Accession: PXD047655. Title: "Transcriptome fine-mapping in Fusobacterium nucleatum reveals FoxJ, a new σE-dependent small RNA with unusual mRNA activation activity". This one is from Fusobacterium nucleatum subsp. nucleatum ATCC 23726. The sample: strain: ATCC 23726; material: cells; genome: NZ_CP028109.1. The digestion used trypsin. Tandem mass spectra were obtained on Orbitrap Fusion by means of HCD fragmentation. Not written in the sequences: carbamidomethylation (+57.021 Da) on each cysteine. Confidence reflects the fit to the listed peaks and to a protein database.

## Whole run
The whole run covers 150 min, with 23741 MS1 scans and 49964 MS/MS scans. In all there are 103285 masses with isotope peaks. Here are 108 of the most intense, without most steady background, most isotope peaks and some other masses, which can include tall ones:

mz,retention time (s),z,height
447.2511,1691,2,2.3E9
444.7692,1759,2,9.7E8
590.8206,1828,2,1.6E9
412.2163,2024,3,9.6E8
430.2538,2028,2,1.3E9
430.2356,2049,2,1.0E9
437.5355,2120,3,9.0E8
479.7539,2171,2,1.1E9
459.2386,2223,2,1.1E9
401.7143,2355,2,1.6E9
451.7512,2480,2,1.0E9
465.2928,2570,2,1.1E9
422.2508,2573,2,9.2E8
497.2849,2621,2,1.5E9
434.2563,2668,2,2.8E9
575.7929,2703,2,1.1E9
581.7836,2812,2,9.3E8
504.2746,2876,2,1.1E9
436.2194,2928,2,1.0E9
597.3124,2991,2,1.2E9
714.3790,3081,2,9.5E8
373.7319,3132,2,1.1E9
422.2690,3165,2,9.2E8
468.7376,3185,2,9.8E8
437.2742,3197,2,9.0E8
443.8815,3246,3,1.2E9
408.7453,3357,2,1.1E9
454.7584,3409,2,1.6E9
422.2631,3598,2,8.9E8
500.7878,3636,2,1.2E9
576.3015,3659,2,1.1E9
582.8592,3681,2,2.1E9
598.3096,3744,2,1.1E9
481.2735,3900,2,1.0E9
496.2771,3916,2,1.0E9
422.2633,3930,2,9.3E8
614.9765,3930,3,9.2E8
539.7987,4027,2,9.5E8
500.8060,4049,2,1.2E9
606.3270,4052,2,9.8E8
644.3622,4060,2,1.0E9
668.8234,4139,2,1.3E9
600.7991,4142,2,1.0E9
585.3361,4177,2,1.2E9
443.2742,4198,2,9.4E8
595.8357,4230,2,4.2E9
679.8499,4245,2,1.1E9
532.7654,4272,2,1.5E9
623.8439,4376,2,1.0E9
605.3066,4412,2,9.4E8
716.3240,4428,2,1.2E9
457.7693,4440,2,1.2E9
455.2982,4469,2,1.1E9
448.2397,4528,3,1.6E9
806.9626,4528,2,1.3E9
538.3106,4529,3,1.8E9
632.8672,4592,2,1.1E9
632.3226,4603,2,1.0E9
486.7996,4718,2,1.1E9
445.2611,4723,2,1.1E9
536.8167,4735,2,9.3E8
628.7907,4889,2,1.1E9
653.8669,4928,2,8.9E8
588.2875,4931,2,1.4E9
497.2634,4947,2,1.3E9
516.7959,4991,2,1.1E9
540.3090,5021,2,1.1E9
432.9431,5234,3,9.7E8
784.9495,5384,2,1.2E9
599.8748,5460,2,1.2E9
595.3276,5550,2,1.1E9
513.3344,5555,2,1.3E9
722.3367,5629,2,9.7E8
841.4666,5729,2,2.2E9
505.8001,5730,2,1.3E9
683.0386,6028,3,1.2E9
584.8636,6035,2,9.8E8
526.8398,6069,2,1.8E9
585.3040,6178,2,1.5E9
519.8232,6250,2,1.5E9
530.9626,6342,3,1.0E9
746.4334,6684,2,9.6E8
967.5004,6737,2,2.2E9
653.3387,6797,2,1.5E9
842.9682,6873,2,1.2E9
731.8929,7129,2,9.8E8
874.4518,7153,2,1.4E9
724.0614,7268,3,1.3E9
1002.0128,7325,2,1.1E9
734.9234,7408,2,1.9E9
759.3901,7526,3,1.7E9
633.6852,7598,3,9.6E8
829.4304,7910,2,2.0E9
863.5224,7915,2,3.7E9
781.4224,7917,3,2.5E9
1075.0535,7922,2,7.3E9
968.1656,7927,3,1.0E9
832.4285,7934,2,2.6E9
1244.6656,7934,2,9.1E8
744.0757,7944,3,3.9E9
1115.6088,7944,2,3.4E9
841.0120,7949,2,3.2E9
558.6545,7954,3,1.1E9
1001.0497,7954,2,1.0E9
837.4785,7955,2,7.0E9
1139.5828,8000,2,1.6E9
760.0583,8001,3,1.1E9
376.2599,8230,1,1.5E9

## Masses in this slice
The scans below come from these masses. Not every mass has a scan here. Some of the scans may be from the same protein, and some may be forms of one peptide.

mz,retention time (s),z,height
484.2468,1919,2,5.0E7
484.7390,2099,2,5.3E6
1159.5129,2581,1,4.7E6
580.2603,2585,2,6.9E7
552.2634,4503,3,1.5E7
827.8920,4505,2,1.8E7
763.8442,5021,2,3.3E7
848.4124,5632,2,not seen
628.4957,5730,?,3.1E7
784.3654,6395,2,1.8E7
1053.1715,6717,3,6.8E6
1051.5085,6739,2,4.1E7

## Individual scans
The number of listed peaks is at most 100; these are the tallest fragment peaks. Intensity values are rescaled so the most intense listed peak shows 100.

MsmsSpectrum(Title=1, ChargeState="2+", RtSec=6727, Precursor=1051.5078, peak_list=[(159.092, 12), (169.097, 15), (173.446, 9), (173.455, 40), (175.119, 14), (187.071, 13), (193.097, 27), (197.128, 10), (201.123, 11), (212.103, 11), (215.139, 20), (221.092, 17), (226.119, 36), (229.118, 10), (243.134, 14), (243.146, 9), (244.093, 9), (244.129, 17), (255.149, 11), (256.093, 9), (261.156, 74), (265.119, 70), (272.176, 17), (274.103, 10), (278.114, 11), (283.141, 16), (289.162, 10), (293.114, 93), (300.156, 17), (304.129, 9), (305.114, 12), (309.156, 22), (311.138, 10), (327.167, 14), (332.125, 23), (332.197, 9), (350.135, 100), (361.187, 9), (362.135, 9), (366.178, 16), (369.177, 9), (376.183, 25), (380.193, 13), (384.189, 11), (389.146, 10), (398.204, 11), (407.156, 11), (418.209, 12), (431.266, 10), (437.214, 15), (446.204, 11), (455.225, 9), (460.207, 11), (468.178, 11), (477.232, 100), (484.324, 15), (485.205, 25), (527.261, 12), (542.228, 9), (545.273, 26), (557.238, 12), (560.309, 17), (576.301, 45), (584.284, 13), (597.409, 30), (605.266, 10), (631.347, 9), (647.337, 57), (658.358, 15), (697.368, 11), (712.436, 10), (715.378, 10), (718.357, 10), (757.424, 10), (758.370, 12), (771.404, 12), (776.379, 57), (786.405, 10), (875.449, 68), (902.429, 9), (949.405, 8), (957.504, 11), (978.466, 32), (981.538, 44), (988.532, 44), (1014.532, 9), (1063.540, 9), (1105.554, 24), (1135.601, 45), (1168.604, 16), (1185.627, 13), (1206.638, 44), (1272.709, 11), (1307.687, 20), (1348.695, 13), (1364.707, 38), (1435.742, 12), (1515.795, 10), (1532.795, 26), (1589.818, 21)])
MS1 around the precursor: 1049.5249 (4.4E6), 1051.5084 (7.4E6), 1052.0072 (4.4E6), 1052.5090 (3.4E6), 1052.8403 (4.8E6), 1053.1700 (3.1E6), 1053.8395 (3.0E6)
Marked peaks: 261.16 (y2 +NK) | 376.18 (y3 +D) | 477.23 (y4 +T) | 576.30 (y5 +V) | 647.34 (y6 +A) | 776.38 (y7 +E) | 875.45 (y8 +V) | 988.53 (y9 +I) | 1135.60 (y10 +F) | 1206.64 (y11 +A) | 1307.69 (y12 +T) | 1364.71 (y13 +G) | 1435.74 (y14 +A) | 1532.80 (y15 +P) | 1589.82 (y16 +G) | 293.11 (b2 +YE) | 350.14 (b3 +G) | 243.15 (y2-H2O) | 244.13 (y2-NH3) | 460.21 (y4-NH3) | 758.37 (y7-H2O) | 786.41 (y16-H2O(2+)) | 332.13 (b3-H2O) | 949.41 (b10-H2O) | 265.12 (a2) | 169.10 (internal PA) | 187.07 (internal EG) | 193.10 (internal GY-CO) | 201.12 (internal VT) | 221.09 (internal GY) | 226.12 (internal GPA) | 229.12 (internal VE) | 278.11 (internal GYG) | 283.14 (internal GPAG) | 300.16 (internal VEA) | 327.17 (internal PAGT) | 332.20 (internal AFI) | 398.20 (internal PAGTA) | 407.16 (internal EGYG) | 431.27 (internal AFIV) | 545.27 (internal PAGTAF)
Peptide matches: {"YEGYGPAGTAFIVEAVTDNK": "99%"}
Protein: Probable transcriptional regulatory protein FN1661 (FN1661, Q8RIE0)

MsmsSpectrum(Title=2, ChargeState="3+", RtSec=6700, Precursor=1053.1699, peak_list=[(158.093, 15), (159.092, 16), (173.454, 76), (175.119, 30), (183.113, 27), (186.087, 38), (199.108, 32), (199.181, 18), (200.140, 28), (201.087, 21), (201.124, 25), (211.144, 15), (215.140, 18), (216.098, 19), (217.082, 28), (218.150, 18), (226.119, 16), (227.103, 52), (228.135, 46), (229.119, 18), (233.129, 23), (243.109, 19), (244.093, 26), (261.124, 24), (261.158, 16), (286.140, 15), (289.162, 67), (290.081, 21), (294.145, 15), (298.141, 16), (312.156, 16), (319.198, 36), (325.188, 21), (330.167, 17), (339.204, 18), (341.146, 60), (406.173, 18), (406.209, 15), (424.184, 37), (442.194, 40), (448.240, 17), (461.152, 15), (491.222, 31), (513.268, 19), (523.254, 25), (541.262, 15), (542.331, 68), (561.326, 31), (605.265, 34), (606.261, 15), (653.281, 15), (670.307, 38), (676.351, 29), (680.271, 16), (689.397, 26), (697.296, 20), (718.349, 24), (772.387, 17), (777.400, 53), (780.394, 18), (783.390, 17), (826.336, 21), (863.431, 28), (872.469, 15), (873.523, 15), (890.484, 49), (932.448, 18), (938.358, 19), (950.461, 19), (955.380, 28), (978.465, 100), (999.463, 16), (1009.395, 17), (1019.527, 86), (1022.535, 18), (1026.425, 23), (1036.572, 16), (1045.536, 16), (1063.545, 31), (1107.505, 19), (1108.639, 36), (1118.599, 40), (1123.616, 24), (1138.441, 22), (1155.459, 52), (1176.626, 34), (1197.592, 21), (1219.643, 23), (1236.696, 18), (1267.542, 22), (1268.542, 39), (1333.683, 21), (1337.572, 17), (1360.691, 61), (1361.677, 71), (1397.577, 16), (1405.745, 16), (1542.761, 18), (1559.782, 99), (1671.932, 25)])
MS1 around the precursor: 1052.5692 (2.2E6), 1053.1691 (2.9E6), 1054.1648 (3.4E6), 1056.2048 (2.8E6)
Marked peaks: 218.15 (y2 +AK) | 319.20 (y3 +T) | 448.24 (y4 +E) | 561.33 (y5 +L) | 676.35 (y6 +D) | 777.40 (y7 +T) | 890.48 (y8 +I) | 186.09 (b2 +NA) | 243.11 (b3 +G) | 406.17 (b4 +Y) | 697.30 (b6 +QY) | 826.34 (b7 +E) | 955.38 (b8 +E) | 1026.43 (b9 +A) | 1155.46 (b10 +E) | 1268.54 (b11 +I) | 200.14 (y2-H2O) | 201.12 (y2-NH3) | 330.17 (y6-NH3(2+)) | 872.47 (y8-H2O) | 680.27 (b6-NH3) | 938.36 (b8-NH3) | 1009.40 (b9-NH3) | 1138.44 (b10-NH3) | 1337.57 (b12-H2O) | 158.09 (a2) | 341.15 (internal PEN) | 442.19 (internal PENT) | 541.26 (internal PENTV)
Peptide matches: {"NAGYQYEEAEISMIPENTVQITDLETAK": "99%"}
Protein: a variant or close relative of Probable transcriptional regulatory protein FN1661 (FN1661, Q8RIE0)

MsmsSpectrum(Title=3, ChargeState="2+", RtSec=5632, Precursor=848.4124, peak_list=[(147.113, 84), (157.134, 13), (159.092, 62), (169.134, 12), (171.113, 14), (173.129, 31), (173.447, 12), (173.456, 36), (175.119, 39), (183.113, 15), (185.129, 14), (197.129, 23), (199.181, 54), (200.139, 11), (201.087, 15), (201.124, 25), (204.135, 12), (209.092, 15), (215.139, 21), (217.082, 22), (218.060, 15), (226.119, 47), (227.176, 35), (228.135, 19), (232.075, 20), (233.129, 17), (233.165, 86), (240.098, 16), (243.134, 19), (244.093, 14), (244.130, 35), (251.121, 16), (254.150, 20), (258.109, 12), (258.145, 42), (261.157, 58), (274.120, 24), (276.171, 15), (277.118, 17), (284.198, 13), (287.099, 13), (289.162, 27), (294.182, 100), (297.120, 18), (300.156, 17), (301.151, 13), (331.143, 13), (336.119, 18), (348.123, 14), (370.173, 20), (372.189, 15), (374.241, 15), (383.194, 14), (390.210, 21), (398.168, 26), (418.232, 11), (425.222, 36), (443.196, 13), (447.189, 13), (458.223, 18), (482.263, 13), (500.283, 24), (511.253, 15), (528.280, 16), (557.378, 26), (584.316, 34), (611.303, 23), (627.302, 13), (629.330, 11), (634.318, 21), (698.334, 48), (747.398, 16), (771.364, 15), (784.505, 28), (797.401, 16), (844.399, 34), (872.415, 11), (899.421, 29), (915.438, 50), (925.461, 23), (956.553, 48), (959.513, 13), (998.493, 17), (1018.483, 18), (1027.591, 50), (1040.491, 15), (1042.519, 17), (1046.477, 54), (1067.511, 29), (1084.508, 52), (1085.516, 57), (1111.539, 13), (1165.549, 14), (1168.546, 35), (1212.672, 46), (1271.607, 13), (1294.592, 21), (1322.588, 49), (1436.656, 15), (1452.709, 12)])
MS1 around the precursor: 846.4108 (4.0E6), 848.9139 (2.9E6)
Marked peaks: 147.11 (y1 +K) | 294.18 (y2 +F) | 425.22 (y3 +M) | 611.30 (y4 +W) | 698.33 (y5 +S) | 797.40 (y6 +V) | 925.46 (y8 +GA) | 1040.49 (y9 +D) | 1168.55 (y11 +GA) | 244.13 (b2 +KD) | 301.15 (b3 +G) | 528.28 (b5 +NL) | 771.36 (b8 +GAD) | 899.42 (b10 +GA) | 998.49 (b11 +V) | 1085.52 (b12 +S) | 1271.61 (b13 +W) | 276.17 (y2-H2O) | 226.12 (b2-H2O) | 398.17 (b4-NH3) | 511.25 (b5-NH3) | 1067.51 (b12-H2O) | 627.30 (b13-H2O(2+)) | 500.28 (a5) | 228.14 (internal GAV) | 244.09 (internal GAD) | 258.15 (internal AVS) | 287.10 (internal DGN) | 159.09 (imm(W))
Peptide matches: {"KDGNLGADGAVSWMFK": "99%"}
Protein: Probable transcriptional regulatory protein FN1661 (FN1661, Q8RIE0)

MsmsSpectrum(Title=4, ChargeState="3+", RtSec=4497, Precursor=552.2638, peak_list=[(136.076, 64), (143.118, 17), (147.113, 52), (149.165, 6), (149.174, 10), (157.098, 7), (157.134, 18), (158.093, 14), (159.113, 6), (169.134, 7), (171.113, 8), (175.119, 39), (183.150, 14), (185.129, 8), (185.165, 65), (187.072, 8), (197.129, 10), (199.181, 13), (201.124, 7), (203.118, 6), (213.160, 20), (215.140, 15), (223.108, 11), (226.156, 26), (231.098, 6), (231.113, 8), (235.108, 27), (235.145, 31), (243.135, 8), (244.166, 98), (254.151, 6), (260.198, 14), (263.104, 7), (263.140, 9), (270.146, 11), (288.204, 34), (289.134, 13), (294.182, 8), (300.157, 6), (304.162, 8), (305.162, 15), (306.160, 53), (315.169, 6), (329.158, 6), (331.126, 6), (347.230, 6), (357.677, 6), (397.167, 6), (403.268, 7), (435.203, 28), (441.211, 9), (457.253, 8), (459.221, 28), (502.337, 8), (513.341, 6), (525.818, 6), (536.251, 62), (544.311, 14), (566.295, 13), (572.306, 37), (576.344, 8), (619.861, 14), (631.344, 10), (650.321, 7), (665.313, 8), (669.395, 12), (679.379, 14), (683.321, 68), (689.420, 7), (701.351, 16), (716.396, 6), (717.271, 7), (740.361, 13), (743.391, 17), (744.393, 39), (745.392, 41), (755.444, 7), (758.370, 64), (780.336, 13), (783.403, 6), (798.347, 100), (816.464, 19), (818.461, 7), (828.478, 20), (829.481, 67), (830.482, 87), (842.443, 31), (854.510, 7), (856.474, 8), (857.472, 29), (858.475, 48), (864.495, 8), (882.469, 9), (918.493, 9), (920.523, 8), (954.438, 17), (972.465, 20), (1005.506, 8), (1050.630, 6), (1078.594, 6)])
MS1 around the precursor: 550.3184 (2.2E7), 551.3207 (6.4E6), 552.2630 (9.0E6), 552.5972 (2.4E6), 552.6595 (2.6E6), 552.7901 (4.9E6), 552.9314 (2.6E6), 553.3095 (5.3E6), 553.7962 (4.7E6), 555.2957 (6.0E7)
Marked peaks: 175.12 (y1 +R) | 306.16 (y2 +M) | 435.20 (y3 +E) | 536.25 (y4 +T) | 683.32 (y5 +F) | 798.35 (y6 +D) | 954.44 (y8 +GV) | 459.22 (b5) | 572.31 (b6 +L) | 701.35 (b7 +E) | 758.37 (b8 +G) | 972.47 (b10 +VD) | 158.09 (y1-NH3) | 289.13 (y2-NH3) | 665.31 (y5-H2O) | 780.34 (y6-H2O) | 441.21 (b5-H2O) | 740.36 (b8-H2O) | 544.31 (a6) | 300.16 (internal GEL) | 331.13 (internal GSGE)
Peptide matches: {"KGSGELEGVDFTEMR": "99%"}
Protein: Probable transcriptional regulatory protein FN1661 (FN1661, Q8RIE0)

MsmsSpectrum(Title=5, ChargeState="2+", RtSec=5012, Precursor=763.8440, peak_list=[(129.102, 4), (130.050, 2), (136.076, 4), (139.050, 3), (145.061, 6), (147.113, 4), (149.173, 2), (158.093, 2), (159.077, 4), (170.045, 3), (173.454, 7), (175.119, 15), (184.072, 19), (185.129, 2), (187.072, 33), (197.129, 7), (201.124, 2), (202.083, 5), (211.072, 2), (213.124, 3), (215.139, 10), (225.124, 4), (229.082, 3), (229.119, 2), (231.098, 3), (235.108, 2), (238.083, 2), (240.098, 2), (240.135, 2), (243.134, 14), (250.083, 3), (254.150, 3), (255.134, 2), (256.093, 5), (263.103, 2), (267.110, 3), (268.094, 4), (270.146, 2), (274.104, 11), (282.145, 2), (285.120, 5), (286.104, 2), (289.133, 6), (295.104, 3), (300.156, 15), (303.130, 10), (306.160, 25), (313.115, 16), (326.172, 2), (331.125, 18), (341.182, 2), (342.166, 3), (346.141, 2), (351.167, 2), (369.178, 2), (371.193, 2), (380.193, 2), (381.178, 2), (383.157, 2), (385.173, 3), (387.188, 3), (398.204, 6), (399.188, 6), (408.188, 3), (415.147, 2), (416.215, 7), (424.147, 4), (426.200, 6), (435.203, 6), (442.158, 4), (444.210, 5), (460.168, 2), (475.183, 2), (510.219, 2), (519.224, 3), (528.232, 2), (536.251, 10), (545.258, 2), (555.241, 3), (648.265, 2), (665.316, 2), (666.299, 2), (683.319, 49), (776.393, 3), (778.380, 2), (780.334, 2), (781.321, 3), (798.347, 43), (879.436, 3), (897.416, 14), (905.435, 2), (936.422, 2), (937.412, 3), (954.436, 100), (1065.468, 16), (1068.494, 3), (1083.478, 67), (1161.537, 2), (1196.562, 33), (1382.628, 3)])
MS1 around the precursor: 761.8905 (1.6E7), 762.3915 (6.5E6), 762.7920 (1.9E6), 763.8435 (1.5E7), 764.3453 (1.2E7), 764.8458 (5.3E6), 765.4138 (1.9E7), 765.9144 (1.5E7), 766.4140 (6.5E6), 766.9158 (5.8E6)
Relative to scan 4, this peptide measures about 128.10 Da lighter. The peaks in common include scan 4's y1, y2, y3, y4, y5, y6 and y8. Shifted by that mass: that scan's b5 to 331.13 (b4 here), b6 to 444.21 (b5 here).
Marked peaks: 175.12 (y1 +R) | 306.16 (y2 +M) | 435.20 (y3 +E) | 536.25 (y4 +T) | 683.32 (y5 +F) | 798.35 (y6 +D) | 897.42 (y7 +V) | 954.44 (y8 +G) | 1083.48 (y9 +E) | 1196.56 (y10 +L) | 1382.63 (y12 +GE) | 145.06 (b2 +GS) | 202.08 (b3 +G) | 331.13 (b4 +E) | 444.21 (b5 +L) | 158.09 (y1-NH3) | 289.13 (y2-NH3) | 519.22 (y4-NH3) | 666.30 (y5-NH3) | 780.33 (y6-H2O) | 781.32 (y6-NH3) | 936.42 (y8-H2O) | 937.41 (y8-NH3) | 1065.47 (y9-H2O) | 184.07 (b3-H2O) | 313.12 (b4-H2O) | 426.20 (b5-H2O) | 555.24 (b6-H2O) | 303.13 (a4) | 416.22 (a5) | 159.08 (internal GE-CO) | 187.07 (internal GE) | 215.14 (internal EL-CO) | 225.12 (internal EL-H2O) | 231.10 (internal TE) | 235.11 (internal DF-CO) | 243.13 (internal EL) | 256.09 (internal SGE-H2O) | 263.10 (internal DF) | 274.10 (internal SGE) | 282.15 (internal GEL-H2O) | 300.16 (internal GEL) | 387.19 (internal SGEL)
Peptide matches: {"GSGELEGVDFTEMR": "99%"}
Protein: Probable transcriptional regulatory protein FN1661 (FN1661, Q8RIE0)

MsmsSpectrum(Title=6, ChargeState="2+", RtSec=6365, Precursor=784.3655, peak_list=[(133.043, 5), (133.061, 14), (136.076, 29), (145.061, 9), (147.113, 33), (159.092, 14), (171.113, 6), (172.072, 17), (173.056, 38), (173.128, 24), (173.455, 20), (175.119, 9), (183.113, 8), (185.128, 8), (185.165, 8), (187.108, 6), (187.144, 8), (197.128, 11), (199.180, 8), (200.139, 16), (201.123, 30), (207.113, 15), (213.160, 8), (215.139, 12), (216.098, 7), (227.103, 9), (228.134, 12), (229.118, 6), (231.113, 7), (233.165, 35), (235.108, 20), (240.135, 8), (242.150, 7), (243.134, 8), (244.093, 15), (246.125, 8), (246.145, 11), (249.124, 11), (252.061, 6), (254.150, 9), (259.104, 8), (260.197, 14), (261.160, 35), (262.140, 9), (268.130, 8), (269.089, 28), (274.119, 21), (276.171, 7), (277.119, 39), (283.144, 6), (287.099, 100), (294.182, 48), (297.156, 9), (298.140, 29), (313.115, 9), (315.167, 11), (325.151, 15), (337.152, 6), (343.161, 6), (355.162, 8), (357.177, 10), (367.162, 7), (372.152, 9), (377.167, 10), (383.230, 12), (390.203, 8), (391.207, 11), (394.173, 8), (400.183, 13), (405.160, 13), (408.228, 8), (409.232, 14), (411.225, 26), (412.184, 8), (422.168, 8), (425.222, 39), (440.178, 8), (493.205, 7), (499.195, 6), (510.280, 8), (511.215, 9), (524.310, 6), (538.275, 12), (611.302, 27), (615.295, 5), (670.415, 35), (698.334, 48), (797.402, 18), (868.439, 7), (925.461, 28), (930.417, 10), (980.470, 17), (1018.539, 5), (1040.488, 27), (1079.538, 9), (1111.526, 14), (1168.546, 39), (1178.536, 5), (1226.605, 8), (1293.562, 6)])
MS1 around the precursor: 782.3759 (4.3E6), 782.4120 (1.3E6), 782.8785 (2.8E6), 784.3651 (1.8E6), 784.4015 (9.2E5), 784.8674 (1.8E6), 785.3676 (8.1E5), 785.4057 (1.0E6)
Against scan 3, the neutral mass is about 128.09 Da lighter. Recurring here: that scan's y2, y3, y4, y5, y6, y8, y9 and y11. Shifted by that mass: scan 3's b3 to 173.06 (b2 here), b5 to 400.18 (b4 here).
Marked peaks: 147.11 (y1 +K) | 294.18 (y2 +F) | 425.22 (y3 +M) | 611.30 (y4 +W) | 698.33 (y5 +S) | 797.40 (y6 +V) | 868.44 (y7 +A) | 925.46 (y8 +G) | 1040.49 (y9 +D) | 1111.53 (y10 +A) | 1168.55 (y11 +G) | 173.06 (b2 +DG) | 287.10 (b3 +N) | 400.18 (b4 +L) | 276.17 (y2-H2O) | 269.09 (b3-H2O) | 440.18 (b5-NH3) | 511.22 (b6-NH3) | 145.06 (a2) | 259.10 (a3) | 228.13 (internal GAV) | 242.15 (internal LGA) | 244.09 (internal GAD) | 315.17 (internal GAVS) | 343.16 (internal DGAV) | 357.18 (internal LGAD) | 405.16 (internal SWM) | 159.09 (imm(W))
Peptide matches: {"DGNLGADGAVSWMFK": "99%"}
Protein: Probable transcriptional regulatory protein FN1661 (FN1661, Q8RIE0)

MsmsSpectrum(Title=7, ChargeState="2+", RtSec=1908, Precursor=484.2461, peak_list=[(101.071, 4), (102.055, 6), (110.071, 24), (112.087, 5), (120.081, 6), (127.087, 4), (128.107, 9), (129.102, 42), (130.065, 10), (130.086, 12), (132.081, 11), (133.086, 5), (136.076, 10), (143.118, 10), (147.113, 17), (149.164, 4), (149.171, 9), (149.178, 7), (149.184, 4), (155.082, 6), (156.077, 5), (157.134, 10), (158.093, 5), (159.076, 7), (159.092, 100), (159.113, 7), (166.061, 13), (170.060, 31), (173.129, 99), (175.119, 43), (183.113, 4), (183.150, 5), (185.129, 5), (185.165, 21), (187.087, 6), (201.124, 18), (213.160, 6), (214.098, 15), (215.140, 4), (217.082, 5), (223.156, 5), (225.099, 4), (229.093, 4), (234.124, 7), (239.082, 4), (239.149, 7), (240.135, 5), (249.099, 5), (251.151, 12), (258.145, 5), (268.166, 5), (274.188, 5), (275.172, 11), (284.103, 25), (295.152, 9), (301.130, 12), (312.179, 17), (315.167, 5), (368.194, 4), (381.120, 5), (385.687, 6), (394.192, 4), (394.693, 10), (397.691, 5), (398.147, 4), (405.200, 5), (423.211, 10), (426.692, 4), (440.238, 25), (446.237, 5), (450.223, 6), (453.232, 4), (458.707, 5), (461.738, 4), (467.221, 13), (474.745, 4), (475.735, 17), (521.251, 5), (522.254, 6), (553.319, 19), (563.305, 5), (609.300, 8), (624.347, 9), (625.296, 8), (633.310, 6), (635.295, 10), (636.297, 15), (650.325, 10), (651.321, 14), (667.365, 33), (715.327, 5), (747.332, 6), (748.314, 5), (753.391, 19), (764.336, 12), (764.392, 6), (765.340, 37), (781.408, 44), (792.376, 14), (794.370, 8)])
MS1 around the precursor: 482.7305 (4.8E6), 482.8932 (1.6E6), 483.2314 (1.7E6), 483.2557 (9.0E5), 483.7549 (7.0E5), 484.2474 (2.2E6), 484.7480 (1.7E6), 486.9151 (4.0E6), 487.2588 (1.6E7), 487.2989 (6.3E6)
Marked peaks: 175.12 (y1 +R) | 312.18 (y2 +H) | 440.24 (y3 +Q) | 553.32 (y4 +I) | 667.37 (y5 +N) | 781.41 (y6 +N) | 301.13 (b2 +WN) | 158.09 (y1-NH3) | 295.15 (y2-NH3) | 423.21 (y3-NH3) | 284.10 (b2-NH3) | 398.15 (b3-NH3) | 475.74 (p-NH3(2+)) | 101.07 (imm(Q)) | 110.07 (imm(H)) | 112.09 (imm(R-NH3)) | 159.09 (imm(W))
Peptide matches: {"WNNIQHR": "99%"}
Protein: Probable transcriptional regulatory protein FN1661 (FN1661, Q8RIE0)

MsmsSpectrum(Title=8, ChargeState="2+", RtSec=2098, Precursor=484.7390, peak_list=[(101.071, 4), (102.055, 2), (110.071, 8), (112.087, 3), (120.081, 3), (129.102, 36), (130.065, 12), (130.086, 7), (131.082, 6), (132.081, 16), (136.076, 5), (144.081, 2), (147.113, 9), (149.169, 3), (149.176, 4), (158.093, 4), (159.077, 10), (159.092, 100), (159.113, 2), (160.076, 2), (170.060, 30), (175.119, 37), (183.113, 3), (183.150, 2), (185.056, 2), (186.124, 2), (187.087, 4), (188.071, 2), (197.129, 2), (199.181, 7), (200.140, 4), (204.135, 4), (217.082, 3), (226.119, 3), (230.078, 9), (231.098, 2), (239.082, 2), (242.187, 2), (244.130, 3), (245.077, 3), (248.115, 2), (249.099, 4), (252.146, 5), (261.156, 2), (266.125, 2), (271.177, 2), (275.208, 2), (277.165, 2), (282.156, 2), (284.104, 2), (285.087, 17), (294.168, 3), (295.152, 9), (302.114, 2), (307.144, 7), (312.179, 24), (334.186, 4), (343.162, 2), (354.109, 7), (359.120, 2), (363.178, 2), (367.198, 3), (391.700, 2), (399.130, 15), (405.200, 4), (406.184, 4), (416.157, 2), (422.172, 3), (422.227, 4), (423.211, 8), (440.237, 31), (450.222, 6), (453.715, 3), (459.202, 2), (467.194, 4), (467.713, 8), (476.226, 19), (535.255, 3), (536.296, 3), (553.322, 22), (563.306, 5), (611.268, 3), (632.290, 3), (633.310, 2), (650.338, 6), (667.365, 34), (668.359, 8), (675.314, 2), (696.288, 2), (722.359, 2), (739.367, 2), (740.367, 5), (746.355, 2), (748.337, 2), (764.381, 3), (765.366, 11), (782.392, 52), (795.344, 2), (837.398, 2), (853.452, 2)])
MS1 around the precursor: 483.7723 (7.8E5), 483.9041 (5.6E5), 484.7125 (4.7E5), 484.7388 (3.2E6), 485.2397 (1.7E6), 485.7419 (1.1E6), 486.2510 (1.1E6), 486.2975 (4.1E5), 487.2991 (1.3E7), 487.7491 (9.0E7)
Compared with scan 7, the neutral mass is about 0.99 Da heavier. Recurring here: that scan's y1, y2, y3, y4 and y5. Shifted by that mass: scan 7's b2 to 302.11, y6 to 782.39.
Marked peaks: 175.12 (y1 +R) | 312.18 (y2 +H) | 440.24 (y3 +Q) | 553.32 (y4 +I) | 277.17 (y4(2+)) | 667.37 (y5 +N) | 334.19 (y5(2+)) | 782.39 (y6 +N[+0.9840]) | 391.70 (y6(2+)) | 302.11 (b2 +WN[+0.9840]) | 416.16 (b3 +N) | 158.09 (y1-NH3) | 294.17 (y2-H2O) | 295.15 (y2-NH3) | 422.23 (y3-H2O) | 423.21 (y3-NH3) | 536.30 (y4-NH3) | 650.34 (y5-NH3) | 765.37 (y6-NH3) | 284.10 (b2-H2O) | 285.09 (b2-NH3) | 399.13 (b3-NH3) | 476.23 (p-NH3(2+)) | 230.08 (internal N[+0.9840]N) | 266.13 (internal QH) | 343.16 (internal N[+0.9840]NI) | 101.07 (imm(Q)) | 110.07 (imm(H)) | 112.09 (imm(R-NH3)) | 159.09 (imm(W))
Peptide matches: {"WN[+0.9840]NIQHR": "99%"}
Protein: Probable transcriptional regulatory protein FN1661 (FN1661, Q8RIE0)

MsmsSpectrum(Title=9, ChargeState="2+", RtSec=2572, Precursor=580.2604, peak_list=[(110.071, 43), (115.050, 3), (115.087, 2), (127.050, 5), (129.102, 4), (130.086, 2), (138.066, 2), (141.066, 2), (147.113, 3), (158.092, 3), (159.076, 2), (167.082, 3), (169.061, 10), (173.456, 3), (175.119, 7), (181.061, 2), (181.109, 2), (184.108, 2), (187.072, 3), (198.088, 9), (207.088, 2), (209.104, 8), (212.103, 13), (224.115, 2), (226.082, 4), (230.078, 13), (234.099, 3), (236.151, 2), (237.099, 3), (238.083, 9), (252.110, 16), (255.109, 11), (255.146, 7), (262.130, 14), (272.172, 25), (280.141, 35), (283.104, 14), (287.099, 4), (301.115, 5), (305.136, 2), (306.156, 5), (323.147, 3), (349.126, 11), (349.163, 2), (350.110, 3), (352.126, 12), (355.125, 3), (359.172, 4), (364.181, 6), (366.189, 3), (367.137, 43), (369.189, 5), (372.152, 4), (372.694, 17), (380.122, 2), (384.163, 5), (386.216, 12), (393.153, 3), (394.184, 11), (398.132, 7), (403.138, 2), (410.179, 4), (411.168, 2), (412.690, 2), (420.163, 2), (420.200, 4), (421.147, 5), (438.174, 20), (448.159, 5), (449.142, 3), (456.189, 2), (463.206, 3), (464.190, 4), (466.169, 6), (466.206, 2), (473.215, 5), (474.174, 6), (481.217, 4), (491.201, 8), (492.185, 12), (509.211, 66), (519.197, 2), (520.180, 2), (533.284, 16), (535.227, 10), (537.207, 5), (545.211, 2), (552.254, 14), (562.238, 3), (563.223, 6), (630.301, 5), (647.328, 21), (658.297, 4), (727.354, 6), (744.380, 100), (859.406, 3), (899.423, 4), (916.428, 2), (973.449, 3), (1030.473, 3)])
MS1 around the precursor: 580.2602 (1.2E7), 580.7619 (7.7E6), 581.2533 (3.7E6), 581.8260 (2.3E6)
Marked peaks: 175.12 (y1 +R) | 272.17 (y2 +P) | 386.22 (y3 +N) | 533.28 (y4 +F) | 647.33 (y5 +N) | 744.38 (y6 +P) | 372.69 (y6(2+)) | 859.41 (y7 +D) | 916.43 (y8 +G) | 973.45 (y9 +G) | 1030.47 (y10 +G) | 187.07 (b2 +EG) | 301.12 (b4 +GG) | 158.09 (y1-NH3) | 255.15 (y2-NH3) | 369.19 (y3-NH3) | 630.30 (y5-NH3) | 727.35 (y6-NH3) | 364.18 (y6-NH3(2+)) | 169.06 (b2-H2O) | 226.08 (b3-H2O) | 283.10 (b4-H2O) | 398.13 (b5-H2O) | 159.08 (a2) | 230.08 (internal GGD) | 287.10 (internal GGGD) | 359.17 (internal PNF) | 473.22 (internal PNFN)
Peptide matches: {"EGGGDPNFNPR": "99%"}
Protein: Probable transcriptional regulatory protein FN1661 (FN1661, Q8RIE0)

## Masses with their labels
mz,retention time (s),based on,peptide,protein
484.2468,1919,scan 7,WNNIQHR,FN1661
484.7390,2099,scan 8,WN[+0.9840]NIQHR,FN1661
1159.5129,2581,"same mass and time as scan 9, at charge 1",EGGGDPNFNPR,FN1661
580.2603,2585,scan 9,EGGGDPNFNPR,FN1661
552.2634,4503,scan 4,KGSGELEGVDFTEMR,FN1661
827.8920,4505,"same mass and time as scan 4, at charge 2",KGSGELEGVDFTEMR,FN1661
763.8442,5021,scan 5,GSGELEGVDFTEMR,FN1661
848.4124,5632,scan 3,KDGNLGADGAVSWMFK,FN1661
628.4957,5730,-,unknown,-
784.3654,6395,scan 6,DGNLGADGAVSWMFK,FN1661
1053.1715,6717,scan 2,NAGYQYEEAEISMIPENTVQITDLETAK,a variant or close relative of FN1661
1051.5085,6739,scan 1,YEGYGPAGTAFIVEAVTDNK,FN1661

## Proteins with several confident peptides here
- Scans 1, 2, 3, 4, 5, 6, 7, 8 and 9: 8 peptides of Probable transcriptional regulatory protein FN1661 (FN1661, Q8RIE0) or of its close relatives.